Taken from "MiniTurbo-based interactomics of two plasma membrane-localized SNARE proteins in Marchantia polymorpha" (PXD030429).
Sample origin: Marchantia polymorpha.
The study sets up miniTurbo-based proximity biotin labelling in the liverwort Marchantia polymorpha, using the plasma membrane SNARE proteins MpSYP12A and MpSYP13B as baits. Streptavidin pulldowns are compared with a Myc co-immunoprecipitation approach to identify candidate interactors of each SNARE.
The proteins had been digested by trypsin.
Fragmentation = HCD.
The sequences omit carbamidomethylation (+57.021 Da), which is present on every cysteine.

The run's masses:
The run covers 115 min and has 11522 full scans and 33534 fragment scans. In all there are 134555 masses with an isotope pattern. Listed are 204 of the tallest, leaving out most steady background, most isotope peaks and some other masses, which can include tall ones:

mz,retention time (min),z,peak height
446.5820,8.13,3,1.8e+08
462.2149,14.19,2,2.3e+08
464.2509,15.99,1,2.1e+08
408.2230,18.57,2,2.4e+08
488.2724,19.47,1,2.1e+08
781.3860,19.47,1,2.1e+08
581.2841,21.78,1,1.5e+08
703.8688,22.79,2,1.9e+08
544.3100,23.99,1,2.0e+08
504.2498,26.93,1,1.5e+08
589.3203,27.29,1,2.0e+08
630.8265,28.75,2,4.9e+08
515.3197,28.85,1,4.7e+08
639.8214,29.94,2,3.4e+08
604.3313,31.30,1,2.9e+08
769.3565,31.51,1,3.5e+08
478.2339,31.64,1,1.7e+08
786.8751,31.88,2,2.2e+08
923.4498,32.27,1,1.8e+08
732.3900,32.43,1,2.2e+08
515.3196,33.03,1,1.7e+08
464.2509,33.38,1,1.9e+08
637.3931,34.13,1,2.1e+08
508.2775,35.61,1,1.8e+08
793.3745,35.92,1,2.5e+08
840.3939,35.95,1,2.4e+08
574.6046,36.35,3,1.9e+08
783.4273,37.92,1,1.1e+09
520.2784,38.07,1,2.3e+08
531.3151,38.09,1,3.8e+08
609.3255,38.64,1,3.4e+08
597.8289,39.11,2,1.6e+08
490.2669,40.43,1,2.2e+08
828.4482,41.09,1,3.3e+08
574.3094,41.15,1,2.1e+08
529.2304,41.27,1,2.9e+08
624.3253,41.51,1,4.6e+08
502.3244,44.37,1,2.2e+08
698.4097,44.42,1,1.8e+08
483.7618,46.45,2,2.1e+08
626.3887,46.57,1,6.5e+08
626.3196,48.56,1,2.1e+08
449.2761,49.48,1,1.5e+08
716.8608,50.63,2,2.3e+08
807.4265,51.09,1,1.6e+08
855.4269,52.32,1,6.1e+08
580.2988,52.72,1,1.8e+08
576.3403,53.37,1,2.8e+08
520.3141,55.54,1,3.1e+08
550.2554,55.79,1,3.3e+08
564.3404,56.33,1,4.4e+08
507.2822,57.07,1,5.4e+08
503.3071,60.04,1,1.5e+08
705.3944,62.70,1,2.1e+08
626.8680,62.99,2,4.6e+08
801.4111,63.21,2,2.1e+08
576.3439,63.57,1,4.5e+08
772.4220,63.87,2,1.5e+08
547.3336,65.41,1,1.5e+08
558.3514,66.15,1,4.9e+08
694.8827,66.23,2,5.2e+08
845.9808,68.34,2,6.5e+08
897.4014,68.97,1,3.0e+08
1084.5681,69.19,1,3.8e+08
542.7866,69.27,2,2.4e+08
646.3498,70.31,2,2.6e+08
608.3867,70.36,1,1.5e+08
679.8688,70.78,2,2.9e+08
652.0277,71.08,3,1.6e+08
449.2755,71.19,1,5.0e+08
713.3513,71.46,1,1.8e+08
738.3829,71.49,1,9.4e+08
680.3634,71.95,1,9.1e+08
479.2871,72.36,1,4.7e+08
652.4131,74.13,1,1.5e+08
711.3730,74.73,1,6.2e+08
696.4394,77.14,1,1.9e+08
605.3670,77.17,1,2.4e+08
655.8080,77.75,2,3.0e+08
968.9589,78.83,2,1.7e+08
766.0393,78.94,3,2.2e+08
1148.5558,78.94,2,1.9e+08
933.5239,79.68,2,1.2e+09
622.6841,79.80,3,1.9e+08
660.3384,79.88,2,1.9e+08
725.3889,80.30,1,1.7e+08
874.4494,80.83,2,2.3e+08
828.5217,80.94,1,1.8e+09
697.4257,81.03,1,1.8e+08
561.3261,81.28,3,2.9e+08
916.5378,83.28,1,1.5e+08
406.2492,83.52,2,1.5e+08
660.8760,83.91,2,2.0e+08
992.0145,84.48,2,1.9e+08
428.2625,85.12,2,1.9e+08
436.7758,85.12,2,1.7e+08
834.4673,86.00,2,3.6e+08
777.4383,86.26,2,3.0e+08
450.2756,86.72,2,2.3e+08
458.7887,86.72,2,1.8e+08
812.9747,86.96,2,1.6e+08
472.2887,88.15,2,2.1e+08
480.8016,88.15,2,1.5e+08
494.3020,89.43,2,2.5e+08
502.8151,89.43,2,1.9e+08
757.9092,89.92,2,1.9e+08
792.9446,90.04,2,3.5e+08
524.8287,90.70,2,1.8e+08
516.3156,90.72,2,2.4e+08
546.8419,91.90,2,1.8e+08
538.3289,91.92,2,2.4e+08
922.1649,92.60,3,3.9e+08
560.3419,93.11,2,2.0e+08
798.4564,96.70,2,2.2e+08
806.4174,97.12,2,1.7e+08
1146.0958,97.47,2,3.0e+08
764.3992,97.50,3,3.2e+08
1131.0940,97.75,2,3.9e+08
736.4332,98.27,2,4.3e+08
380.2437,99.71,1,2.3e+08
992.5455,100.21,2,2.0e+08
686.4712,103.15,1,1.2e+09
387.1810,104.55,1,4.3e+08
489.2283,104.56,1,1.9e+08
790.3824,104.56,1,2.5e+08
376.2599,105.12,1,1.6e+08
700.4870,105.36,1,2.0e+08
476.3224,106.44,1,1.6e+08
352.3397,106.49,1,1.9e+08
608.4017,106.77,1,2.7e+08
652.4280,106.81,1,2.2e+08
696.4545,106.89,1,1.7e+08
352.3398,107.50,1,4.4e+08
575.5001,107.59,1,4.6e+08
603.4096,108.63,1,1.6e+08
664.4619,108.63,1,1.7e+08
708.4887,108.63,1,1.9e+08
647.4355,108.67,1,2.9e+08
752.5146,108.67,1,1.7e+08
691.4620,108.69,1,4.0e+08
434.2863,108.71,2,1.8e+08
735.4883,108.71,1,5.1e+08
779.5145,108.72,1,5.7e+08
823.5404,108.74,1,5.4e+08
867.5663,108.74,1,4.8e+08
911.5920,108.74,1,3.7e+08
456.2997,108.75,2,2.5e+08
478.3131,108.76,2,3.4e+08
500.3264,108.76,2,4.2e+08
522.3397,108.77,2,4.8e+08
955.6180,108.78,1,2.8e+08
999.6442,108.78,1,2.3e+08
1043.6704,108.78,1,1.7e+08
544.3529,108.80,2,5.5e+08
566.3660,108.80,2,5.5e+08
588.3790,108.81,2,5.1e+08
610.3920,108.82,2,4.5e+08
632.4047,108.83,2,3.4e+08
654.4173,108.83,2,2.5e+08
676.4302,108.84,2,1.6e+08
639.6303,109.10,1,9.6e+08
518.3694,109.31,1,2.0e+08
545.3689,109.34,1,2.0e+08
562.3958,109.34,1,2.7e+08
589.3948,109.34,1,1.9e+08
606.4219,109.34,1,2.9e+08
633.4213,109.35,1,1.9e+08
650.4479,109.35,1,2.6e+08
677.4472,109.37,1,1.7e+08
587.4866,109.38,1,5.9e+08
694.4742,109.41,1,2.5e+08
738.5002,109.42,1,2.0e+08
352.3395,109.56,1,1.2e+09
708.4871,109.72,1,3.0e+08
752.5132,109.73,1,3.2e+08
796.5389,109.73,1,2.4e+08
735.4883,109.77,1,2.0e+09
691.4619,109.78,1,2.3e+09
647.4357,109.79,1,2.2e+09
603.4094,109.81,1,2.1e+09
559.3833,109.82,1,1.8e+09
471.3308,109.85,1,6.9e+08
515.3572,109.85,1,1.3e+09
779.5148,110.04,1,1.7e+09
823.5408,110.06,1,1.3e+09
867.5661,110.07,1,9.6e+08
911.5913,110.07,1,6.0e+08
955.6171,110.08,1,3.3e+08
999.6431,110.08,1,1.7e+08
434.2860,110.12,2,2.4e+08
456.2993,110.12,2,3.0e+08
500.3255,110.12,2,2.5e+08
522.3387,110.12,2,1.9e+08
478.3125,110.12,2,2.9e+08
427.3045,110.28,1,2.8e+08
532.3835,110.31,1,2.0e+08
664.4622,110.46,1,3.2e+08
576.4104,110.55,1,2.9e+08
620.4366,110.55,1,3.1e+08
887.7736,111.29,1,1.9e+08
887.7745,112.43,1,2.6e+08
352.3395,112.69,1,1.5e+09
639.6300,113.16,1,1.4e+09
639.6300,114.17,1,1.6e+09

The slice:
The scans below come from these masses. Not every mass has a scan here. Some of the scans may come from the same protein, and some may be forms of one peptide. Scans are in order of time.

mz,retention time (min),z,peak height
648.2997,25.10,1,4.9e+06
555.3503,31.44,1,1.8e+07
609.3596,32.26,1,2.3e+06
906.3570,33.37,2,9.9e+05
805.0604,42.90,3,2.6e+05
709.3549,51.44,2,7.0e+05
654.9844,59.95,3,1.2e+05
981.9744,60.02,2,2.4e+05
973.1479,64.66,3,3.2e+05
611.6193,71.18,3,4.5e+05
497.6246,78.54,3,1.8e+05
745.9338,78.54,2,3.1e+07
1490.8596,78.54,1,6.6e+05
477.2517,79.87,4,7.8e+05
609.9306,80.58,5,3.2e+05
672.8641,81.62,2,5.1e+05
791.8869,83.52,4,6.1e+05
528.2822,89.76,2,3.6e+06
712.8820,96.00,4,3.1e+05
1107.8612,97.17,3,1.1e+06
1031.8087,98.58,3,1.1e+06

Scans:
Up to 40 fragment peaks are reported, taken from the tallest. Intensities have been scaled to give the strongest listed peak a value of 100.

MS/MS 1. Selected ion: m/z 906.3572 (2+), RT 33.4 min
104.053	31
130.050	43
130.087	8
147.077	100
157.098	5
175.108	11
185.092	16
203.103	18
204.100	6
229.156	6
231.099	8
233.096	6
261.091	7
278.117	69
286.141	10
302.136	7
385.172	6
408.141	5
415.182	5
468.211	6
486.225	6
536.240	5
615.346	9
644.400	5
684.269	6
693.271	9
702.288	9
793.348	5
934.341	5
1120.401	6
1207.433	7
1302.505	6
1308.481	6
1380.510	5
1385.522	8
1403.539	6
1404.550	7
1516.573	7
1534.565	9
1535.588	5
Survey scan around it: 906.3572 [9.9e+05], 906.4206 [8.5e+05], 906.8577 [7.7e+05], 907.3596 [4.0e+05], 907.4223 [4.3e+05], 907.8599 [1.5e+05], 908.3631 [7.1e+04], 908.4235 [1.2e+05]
Leading candidate: TTTEATSADHDGDTMMQ
Assignment confidence: very strong, 99%
Protein: Uncharacterized protein (AXG93_4027s1150, A0A176W6P3)
Marked peaks: 147.077 [y1], 278.117 [y2], 934.341 [y8], 1120.401 [y10], 1207.433 [y11], 1308.481 [y12], 203.103 [b2], 1302.505 [b13], 1403.539 [b14], 702.288 [b14++], 130.050 [y1-NH3], 261.091 [y2-NH3], 185.092 [b2-H2O], 286.141 [b3-H2O], 415.182 [b4-H2O], 486.225 [b5-H2O], 693.271 [b14-H2O++], 1516.573 [b15-H2O], 175.108 [a2], 231.099 [internal TE], 233.096 [internal TM], 302.136 [internal TEA], 104.053 [Imm-M], 1404.550 [b14 13C]

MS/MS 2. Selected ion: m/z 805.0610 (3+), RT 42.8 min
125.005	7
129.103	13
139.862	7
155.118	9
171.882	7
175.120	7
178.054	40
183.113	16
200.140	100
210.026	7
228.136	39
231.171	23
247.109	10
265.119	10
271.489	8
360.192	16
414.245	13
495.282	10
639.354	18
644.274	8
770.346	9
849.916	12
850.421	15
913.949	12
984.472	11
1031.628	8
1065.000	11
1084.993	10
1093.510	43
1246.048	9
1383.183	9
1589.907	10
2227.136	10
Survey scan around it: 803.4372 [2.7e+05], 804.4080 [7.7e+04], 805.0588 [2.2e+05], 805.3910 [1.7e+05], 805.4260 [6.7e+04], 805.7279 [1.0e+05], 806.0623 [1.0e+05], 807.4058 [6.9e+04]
Leading candidate: NLGSSQQDASLEAKEESPQPAAR
Assignment confidence: strong, 90%
Protein: RRM domain-containing protein (AXG93_2334s1040, A0A176W5K4)
Marked peaks: 175.120 [y1], 414.245 [y4], 639.354 [y6], 984.472 [y9], 849.916 [y16++], 913.949 [y17++], 1065.000 [y20++], 1093.510 [y21++], 228.136 [b2], 1084.993 [y21-NH3++], 200.140 [a2], 850.421 [y16++ 13C]

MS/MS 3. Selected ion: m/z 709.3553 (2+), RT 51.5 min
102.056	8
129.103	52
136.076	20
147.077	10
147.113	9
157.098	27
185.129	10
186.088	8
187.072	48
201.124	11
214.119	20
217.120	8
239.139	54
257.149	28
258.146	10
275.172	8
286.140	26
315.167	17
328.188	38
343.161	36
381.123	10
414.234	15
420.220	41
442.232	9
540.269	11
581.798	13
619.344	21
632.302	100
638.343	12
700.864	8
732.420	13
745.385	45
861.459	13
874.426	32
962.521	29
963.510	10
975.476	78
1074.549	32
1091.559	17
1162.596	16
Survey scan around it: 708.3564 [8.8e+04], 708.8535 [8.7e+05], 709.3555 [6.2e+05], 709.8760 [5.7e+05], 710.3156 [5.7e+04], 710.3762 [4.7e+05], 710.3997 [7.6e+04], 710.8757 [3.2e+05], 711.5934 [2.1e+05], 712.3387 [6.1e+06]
Leading candidate: GVGEVTELPDGTSR via the M+1 peak
Assignment confidence: very strong, 99%
Protein: Uncharacterized protein (AXG93_1040s1040, A0A176VF17)
Marked peaks: 420.220 [y4], 632.302 [y6], 745.385 [y7], 874.426 [y8], 975.476 [y9], 1074.549 [y10], 157.098 [b2], 214.119 [b3], 343.161 [b4], 442.232 [b5], 129.103 [a2], 315.167 [a4], 414.234 [a5], 187.072 [internal GE], 201.124 [internal VT], 286.140 [internal VGE], 102.056 [Imm-E]

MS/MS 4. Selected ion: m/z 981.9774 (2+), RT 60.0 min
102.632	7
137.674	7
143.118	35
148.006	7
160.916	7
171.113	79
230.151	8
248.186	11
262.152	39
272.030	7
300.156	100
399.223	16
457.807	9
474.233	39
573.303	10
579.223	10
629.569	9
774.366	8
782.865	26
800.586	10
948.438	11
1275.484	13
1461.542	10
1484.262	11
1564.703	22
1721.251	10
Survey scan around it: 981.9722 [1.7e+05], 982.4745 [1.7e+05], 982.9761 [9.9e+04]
Leading candidate: AVEVPAASQYSTGEVPDSR
Assignment confidence: strong, 90%
Protein: Uncharacterized protein (AXG93_1040s1040, A0A176VF17)
Marked peaks: 262.152 [y2], 474.233 [y4], 573.303 [y5], 1564.703 [y15], 782.865 [y15++], 171.113 [b2], 300.156 [b3], 399.223 [b4], 774.366 [y15-NH3++], 143.118 [a2]

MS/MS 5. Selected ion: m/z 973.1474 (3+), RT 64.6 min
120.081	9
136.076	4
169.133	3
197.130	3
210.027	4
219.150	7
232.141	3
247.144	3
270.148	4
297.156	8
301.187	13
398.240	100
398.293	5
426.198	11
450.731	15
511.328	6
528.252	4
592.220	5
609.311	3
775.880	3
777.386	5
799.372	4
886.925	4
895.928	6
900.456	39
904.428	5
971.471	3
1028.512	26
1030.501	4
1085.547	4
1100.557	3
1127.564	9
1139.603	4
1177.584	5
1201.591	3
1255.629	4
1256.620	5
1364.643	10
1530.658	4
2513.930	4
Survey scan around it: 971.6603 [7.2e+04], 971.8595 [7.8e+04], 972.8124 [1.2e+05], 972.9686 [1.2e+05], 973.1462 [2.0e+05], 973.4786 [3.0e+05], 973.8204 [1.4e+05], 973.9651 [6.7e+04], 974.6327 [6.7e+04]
Leading candidate: SAEQGFQRPVTYPAQ(deam)EVGAPGSQVAEGR
Assignment confidence: moderate, 70%
Other candidates: SAEQGFQRPVTYPAQEVGAPGSQVAEGR via the M+1 peak, very weak, 20%
Deamidation and a 13C precursor both add about 1 Da.
Protein: Uncharacterized protein (AXG93_1040s1040, A0A176VF17)
Marked peaks, assuming the first: 232.141 [y2], 900.456 [y9], 450.731 [y9++], 971.471 [y10], 1028.512 [y11], 1127.564 [y12], 1256.620 [y13], 777.386 [y16++], 1085.547 [y21++], 904.428 [b8], 1100.557 [b10], 1201.591 [b11], 1364.643 [b12], 895.928 [b16++], 886.925 [b16-H2O++], 169.133 [internal PV-CO], 197.130 [internal PV], 120.081 [Imm-F], 136.076 [Imm-Y]

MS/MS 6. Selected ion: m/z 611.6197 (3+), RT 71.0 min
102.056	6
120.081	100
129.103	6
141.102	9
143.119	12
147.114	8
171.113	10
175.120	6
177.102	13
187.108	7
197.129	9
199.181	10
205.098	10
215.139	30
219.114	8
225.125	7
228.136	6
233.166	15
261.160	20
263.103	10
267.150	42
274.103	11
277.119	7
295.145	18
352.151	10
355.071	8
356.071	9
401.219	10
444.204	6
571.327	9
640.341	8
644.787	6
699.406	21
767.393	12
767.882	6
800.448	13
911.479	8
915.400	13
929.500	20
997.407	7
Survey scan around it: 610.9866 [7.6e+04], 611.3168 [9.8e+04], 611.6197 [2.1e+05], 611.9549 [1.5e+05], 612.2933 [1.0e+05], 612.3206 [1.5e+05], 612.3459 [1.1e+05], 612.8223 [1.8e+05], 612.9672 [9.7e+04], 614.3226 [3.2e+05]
Leading candidate: EIGFVSADVGLDADHCK
Assignment confidence: weak, 60%
Protein: S-adenosylmethionine synthase (AXG93_2167s1240, A0A176W434), if the peptide is right
Marked peaks: 147.114 [y1], 444.204 [y3], 915.400 [y8], 129.103 [y1-H2O], 225.125 [b2-H2O], 102.056 [a1], 215.139 [a2], 274.103 [internal SAD], 120.081 [Imm-F]

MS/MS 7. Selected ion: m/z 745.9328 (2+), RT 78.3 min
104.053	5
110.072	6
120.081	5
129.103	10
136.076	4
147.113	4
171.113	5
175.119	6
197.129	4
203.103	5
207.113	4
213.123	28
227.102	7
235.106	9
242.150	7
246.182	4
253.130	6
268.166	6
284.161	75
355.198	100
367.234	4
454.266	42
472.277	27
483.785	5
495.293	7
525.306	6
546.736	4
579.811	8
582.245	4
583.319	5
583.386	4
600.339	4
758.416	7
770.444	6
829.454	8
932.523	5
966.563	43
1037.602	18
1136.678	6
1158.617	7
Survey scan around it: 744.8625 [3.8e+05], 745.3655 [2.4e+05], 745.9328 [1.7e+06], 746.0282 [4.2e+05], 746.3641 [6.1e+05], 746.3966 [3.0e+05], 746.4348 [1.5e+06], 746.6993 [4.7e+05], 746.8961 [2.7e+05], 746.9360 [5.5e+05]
Leading candidate: (ac)-AVAAVAPVAVQPEVK
Assignment confidence: very strong, 99%
Protein: Small ribosomal subunit protein uS7 domain-containing protein (AXG93_1550s1160, A0A176WQ19)
Marked peaks: 147.113 [y1], 246.182 [y2], 472.277 [y4], 600.339 [y5], 770.444 [y7], 966.563 [y9], 483.785 [y9++], 1037.602 [y10], 1136.678 [y11], 213.123 [b2], 284.161 [b3], 355.198 [b4], 454.266 [b5], 525.306 [b6], 129.103 [y1-H2O], 171.113 [internal VA], 197.129 [internal PV], 227.102 [internal PE], 242.150 [internal VAA], 268.166 [internal VAP], 367.234 [internal VAPV], 495.293 [internal PVAVQ]

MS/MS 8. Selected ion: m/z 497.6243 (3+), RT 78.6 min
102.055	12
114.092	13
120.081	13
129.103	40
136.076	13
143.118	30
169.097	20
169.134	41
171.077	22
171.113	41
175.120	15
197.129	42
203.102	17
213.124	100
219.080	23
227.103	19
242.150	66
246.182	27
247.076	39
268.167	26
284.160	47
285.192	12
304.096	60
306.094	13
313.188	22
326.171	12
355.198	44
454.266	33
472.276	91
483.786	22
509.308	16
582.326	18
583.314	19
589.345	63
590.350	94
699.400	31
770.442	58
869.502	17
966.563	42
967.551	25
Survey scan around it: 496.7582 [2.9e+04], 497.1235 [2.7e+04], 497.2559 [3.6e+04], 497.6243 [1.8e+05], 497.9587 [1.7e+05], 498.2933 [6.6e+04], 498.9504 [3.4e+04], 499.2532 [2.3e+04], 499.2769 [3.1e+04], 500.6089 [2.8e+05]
Same neutral mass as scan 7, at another charge and at about the same time. The peaks in common include scan 7's b3, b4, b5, y2, y4, y7, y9 and y9++.
Leading candidate: (ac)-AVAAVAPVAVQPEVK
Assignment confidence: very strong, 99%
Protein: Small ribosomal subunit protein uS7 domain-containing protein (AXG93_1550s1160, A0A176WQ19)
Marked peaks: 246.182 [y2], 472.276 [y4], 699.400 [y6], 770.442 [y7], 869.502 [y8], 966.563 [y9], 483.786 [y9++], 213.124 [b2], 284.160 [b3], 355.198 [b4], 454.266 [b5], 129.103 [y1-H2O], 582.326 [y5-H2O], 583.314 [y5-NH3], 143.118 [internal VA-CO], 169.097 [internal AP], 169.134 [internal PV-CO], 171.113 [internal VA], 197.129 [internal PV], 227.103 [internal PE], 242.150 [internal VAA], 268.167 [internal VAP], 313.188 [internal AAVA], 326.171 [internal PEV], 102.055 [Imm-E]

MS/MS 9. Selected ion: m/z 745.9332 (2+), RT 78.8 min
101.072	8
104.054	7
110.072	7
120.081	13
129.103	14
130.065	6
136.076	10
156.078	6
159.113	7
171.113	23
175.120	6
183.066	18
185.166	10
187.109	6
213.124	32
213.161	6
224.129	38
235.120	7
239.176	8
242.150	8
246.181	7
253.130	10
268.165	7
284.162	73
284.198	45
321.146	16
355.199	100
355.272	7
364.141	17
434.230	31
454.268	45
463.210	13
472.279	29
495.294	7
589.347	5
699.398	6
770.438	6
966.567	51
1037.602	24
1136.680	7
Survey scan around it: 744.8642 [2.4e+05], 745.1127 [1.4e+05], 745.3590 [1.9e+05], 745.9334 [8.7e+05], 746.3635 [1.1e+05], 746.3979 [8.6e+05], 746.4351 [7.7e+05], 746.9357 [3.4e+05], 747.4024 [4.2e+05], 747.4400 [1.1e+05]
Same neutral mass as scan 8, at another charge and at about the same time. The peaks in common include scan 8's b3, b4, b5, y2, y4, y6, y7 and y9.
Leading candidate: (ac)-AVAAVAPVAVQPEVK
Assignment confidence: very strong, 99%
Protein: Small ribosomal subunit protein uS7 domain-containing protein (AXG93_1550s1160, A0A176WQ19)
Marked peaks: 246.181 [y2], 472.279 [y4], 699.398 [y6], 770.438 [y7], 966.567 [y9], 1037.602 [y10], 1136.680 [y11], 213.124 [b2], 284.162 [b3], 355.199 [b4], 454.268 [b5], 129.103 [y1-H2O], 171.113 [internal VA], 242.150 [internal VAA], 268.165 [internal VAP], 495.294 [internal PVAVQ], 101.072 [Imm-Q]

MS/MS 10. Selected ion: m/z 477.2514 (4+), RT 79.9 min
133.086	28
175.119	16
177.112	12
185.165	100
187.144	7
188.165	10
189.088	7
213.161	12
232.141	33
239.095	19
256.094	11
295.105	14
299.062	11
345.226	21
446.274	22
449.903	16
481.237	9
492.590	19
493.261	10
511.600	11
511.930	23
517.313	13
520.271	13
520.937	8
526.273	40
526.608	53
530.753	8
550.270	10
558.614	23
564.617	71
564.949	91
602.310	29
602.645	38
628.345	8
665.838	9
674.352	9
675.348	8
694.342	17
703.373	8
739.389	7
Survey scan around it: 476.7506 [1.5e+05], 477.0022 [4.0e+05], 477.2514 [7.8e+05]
Leading candidate: not identified

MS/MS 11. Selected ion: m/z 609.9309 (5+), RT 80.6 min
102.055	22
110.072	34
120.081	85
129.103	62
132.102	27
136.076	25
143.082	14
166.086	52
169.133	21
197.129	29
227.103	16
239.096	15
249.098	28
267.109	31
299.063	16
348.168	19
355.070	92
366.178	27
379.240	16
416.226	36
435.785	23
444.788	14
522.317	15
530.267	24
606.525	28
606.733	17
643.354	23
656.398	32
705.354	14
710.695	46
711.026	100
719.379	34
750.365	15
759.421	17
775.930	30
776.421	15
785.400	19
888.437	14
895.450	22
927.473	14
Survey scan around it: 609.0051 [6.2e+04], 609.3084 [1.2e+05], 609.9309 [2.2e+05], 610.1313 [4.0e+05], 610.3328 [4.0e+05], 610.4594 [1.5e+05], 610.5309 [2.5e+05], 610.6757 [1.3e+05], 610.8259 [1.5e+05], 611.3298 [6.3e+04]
Leading candidate: EHVIKPVIPEKYLDENTIFHLNPSGR
Assignment confidence: strong, 90%
Protein: S-adenosylmethionine synthase (AXG93_2167s1240, A0A176W434)
Marked peaks: 416.226 [y4], 530.267 [y5], 643.354 [y6], 927.473 [y8], 750.365 [y13++], 888.437 [y15++], 710.695 [y18+++], 267.109 [b2], 366.178 [b3], 249.098 [b2-H2O], 348.168 [b3-H2O], 102.055 [a1], 606.525 [parent-NH3^5], 110.072 [Imm-H], 120.081 [Imm-F], 136.076 [Imm-Y], 711.026 [y18+++ 13C]

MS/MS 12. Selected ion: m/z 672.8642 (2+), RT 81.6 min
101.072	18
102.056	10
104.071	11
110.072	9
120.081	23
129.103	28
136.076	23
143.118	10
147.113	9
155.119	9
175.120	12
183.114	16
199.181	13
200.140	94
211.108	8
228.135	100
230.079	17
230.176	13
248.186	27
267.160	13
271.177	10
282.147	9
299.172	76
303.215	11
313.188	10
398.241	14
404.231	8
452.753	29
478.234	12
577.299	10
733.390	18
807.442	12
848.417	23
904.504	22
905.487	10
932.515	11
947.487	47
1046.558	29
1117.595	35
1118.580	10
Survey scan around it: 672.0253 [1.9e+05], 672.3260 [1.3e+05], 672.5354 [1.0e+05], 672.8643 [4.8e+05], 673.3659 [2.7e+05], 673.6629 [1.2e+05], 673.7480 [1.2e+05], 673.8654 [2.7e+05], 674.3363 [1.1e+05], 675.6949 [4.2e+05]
Leading candidate: NLAVVDGVVEAMK
Assignment confidence: very strong, 99%
Protein: glycerophosphodiester phosphodiesterase (AXG93_537s1030, A0A176WEJ8)
Marked peaks: 147.113 [y1], 478.234 [y4], 577.299 [y5], 733.390 [y7], 848.417 [y8], 947.487 [y9], 1046.558 [y10], 1117.595 [y11], 228.135 [b2], 299.172 [b3], 398.241 [b4], 129.103 [y1-H2O], 211.108 [b2-NH3], 282.147 [b3-NH3], 200.140 [a2], 271.177 [a3], 102.056 [Imm-E]

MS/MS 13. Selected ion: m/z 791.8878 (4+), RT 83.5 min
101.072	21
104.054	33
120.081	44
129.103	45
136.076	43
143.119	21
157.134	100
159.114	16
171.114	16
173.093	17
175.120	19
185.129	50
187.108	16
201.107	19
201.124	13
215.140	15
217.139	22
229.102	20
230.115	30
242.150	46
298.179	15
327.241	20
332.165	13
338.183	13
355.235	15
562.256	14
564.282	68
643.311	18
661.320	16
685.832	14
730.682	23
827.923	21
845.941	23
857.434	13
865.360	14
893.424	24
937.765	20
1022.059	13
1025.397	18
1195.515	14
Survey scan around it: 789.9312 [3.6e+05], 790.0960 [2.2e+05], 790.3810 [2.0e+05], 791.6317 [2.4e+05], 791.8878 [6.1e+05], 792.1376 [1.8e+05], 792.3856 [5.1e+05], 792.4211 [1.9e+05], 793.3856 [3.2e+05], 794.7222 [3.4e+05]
Leading candidate: unknown

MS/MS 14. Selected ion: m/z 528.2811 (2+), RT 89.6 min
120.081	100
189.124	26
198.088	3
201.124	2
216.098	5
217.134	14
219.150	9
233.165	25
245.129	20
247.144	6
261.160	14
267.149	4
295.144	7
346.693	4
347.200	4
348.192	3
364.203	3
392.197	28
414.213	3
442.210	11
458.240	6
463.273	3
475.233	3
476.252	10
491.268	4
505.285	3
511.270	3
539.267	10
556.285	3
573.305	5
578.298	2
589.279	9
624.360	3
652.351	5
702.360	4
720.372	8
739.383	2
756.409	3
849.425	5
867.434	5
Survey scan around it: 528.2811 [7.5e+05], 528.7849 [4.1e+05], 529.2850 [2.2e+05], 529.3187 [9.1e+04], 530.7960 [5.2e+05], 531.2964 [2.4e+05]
Leading candidate: no peptide assigned

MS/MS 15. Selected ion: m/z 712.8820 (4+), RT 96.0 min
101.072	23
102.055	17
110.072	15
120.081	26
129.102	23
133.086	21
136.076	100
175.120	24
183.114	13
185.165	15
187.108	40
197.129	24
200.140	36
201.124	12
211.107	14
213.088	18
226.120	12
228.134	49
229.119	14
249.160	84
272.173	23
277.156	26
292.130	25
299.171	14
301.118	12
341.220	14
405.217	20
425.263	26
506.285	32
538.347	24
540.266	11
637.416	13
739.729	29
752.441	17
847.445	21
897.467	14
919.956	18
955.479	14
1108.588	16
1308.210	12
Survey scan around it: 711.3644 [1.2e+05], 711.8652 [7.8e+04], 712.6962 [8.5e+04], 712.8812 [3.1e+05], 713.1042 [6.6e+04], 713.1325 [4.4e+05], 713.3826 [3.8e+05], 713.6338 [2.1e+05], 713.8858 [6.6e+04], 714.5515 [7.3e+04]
Leading candidate: LYQLDPDVLVGHNISGFDLDVLLHR
Assignment confidence: strong, 90%
Protein: DNA polymerase (Mp_7g03960, A0AAF6BVX8)
Marked peaks: 175.120 [y1], 425.263 [y3], 538.347 [y4], 637.416 [y5], 752.441 [y6], 1108.588 [y20++], 277.156 [b2], 405.217 [b3], 249.160 [a2], 183.114 [internal IS-H2O], 200.140 [internal NI-CO], 201.124 [internal IS], 213.088 [internal DP], 228.134 [internal NI], 229.119 [internal LD], 292.130 [internal YQ], 101.072 [Imm-Q], 110.072 [Imm-H], 120.081 [Imm-F], 136.076 [Imm-Y]

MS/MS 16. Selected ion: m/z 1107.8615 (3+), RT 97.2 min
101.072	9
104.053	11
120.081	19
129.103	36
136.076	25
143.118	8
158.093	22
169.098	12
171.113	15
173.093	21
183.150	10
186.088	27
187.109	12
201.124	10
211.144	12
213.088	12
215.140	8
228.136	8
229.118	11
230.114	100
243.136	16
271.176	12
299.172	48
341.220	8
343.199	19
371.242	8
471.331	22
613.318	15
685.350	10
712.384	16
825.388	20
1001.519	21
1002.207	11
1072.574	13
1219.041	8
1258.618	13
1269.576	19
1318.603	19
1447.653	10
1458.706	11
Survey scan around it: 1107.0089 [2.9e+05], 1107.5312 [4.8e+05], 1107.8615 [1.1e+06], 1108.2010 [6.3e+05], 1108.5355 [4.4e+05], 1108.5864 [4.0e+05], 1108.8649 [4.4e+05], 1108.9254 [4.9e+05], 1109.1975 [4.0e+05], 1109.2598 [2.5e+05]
Leading candidate: NALESGLVTMQDIEMMVAEGEAGGSEEAPKVK via the M+1 peak
Assignment confidence: weak, 45%
Other candidates: NALESGLVTMQ(deam)DIEMMVAEGEAGGSEEAPKVK, weak, 40%
Deamidation and a 13C precursor both add about 1 Da.
Protein: Uncharacterized protein (AXG93_4027s1150, A0A176W6P3)
Marked peaks, assuming the first: 471.331 [y4], 1001.519 [y10], 1072.574 [y11], 1258.618 [y13], 1458.706 [y15], 1318.603 [y25++], 186.088 [b2], 299.172 [b3], 685.350 [b7], 129.103 [y1-H2O], 158.093 [a2], 271.176 [a3], 101.072 [Imm-Q], 104.053 [Imm-M]

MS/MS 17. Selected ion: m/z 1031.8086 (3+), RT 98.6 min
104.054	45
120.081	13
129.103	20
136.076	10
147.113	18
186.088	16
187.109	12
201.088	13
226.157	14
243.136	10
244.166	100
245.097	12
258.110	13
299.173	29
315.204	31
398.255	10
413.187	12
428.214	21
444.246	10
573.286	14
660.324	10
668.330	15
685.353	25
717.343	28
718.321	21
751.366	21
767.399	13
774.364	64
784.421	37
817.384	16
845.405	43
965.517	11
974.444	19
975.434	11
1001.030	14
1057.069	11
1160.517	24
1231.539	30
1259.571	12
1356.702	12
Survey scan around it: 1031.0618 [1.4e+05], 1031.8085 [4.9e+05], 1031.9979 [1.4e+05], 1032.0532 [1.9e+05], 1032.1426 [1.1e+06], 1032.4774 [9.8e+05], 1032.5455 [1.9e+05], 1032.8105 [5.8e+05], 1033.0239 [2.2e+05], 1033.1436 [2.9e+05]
Leading candidate: NALESGLVTMQDIEMMVAEGEAGGSEEAPK
Assignment confidence: very strong, 99%
Protein: Uncharacterized protein (AXG93_4027s1150, A0A176W6P3)
Marked peaks: 147.113 [y1], 244.166 [y2], 315.204 [y3], 444.246 [y4], 573.286 [y5], 660.324 [y6], 717.343 [y7], 774.364 [y8], 845.405 [y9], 974.444 [y10], 1160.517 [y12], 1231.539 [y13], 975.434 [y19++], 186.088 [b2], 299.173 [b3], 428.214 [b4], 685.353 [b7], 784.421 [b8], 129.103 [y1-H2O], 226.157 [y2-H2O], 668.330 [b7-NH3], 767.399 [b8-NH3], 201.088 [internal AE], 243.136 [internal LE], 258.110 [internal AEG], 104.054 [Imm-M]

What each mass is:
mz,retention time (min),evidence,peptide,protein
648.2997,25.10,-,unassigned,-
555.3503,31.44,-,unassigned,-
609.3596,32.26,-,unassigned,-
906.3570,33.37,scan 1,TTTEATSADHDGDTMMQ,Uncharacterized protein (A0A176W6P3)
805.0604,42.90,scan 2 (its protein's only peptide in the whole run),NLGSSQQDASLEAKEESPQPAAR,RRM domain-containing protein (A0A176W5K4) (rests on one peptide)
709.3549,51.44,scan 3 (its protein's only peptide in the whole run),GVGEVTELPDGTSR via the M+1 peak,Uncharacterized protein (A0A176VF17) (rests on one peptide)
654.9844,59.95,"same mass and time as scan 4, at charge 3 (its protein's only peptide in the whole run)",AVEVPAASQYSTGEVPDSR,Uncharacterized protein (A0A176VF17) (rests on one peptide)
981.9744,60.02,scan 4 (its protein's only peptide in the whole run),AVEVPAASQYSTGEVPDSR,Uncharacterized protein (A0A176VF17) (rests on one peptide)
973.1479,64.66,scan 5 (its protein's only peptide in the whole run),SAEQGFQRPVTYPAQ(deam)EVGAPGSQVAEGR (uncertain),Uncharacterized protein (A0A176VF17) (rests on one peptide)
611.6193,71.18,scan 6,EIGFVSADVGLDADHCK (uncertain),"S-adenosylmethionine synthase (A0A176W434), if the peptide is right"
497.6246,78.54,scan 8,(ac)-AVAAVAPVAVQPEVK,Small ribosomal subunit protein uS7 domain-containing protein (A0A176WQ19)
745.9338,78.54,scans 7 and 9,(ac)-AVAAVAPVAVQPEVK,Small ribosomal subunit protein uS7 domain-containing protein (A0A176WQ19)
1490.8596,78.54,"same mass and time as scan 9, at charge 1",(ac)-AVAAVAPVAVQPEVK,Small ribosomal subunit protein uS7 domain-containing protein (A0A176WQ19)
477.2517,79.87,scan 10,unassigned,-
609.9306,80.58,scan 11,EHVIKPVIPEKYLDENTIFHLNPSGR,S-adenosylmethionine synthase (A0A176W434)
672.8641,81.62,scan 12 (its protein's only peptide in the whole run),NLAVVDGVVEAMK,glycerophosphodiester phosphodiesterase (A0A176WEJ8) (rests on one peptide)
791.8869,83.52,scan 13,unassigned,-
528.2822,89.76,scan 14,unassigned,-
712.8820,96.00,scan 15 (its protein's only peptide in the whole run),LYQLDPDVLVGHNISGFDLDVLLHR,DNA polymerase (A0AAF6BVX8) (rests on one peptide)
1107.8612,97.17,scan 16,NALESGLVTMQDIEMMVAEGEAGGSEEAPKVK via the M+1 peak (uncertain),Uncharacterized protein (A0A176W6P3)
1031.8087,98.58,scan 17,NALESGLVTMQDIEMMVAEGEAGGSEEAPK,Uncharacterized protein (A0A176W6P3)

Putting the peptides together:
- Scans 1, 16 and 17: 3 peptides of Uncharacterized protein (AXG93_4027s1150, A0A176W6P3). These scans cover residues 60-91 and 120-136 of its 136 residues.
- Scans 3, 4 and 5: 3 peptides of Uncharacterized protein (AXG93_1040s1040, A0A176VF17). These scans cover residues 346-359, 920-947 and 967-985 of its 1076 residues.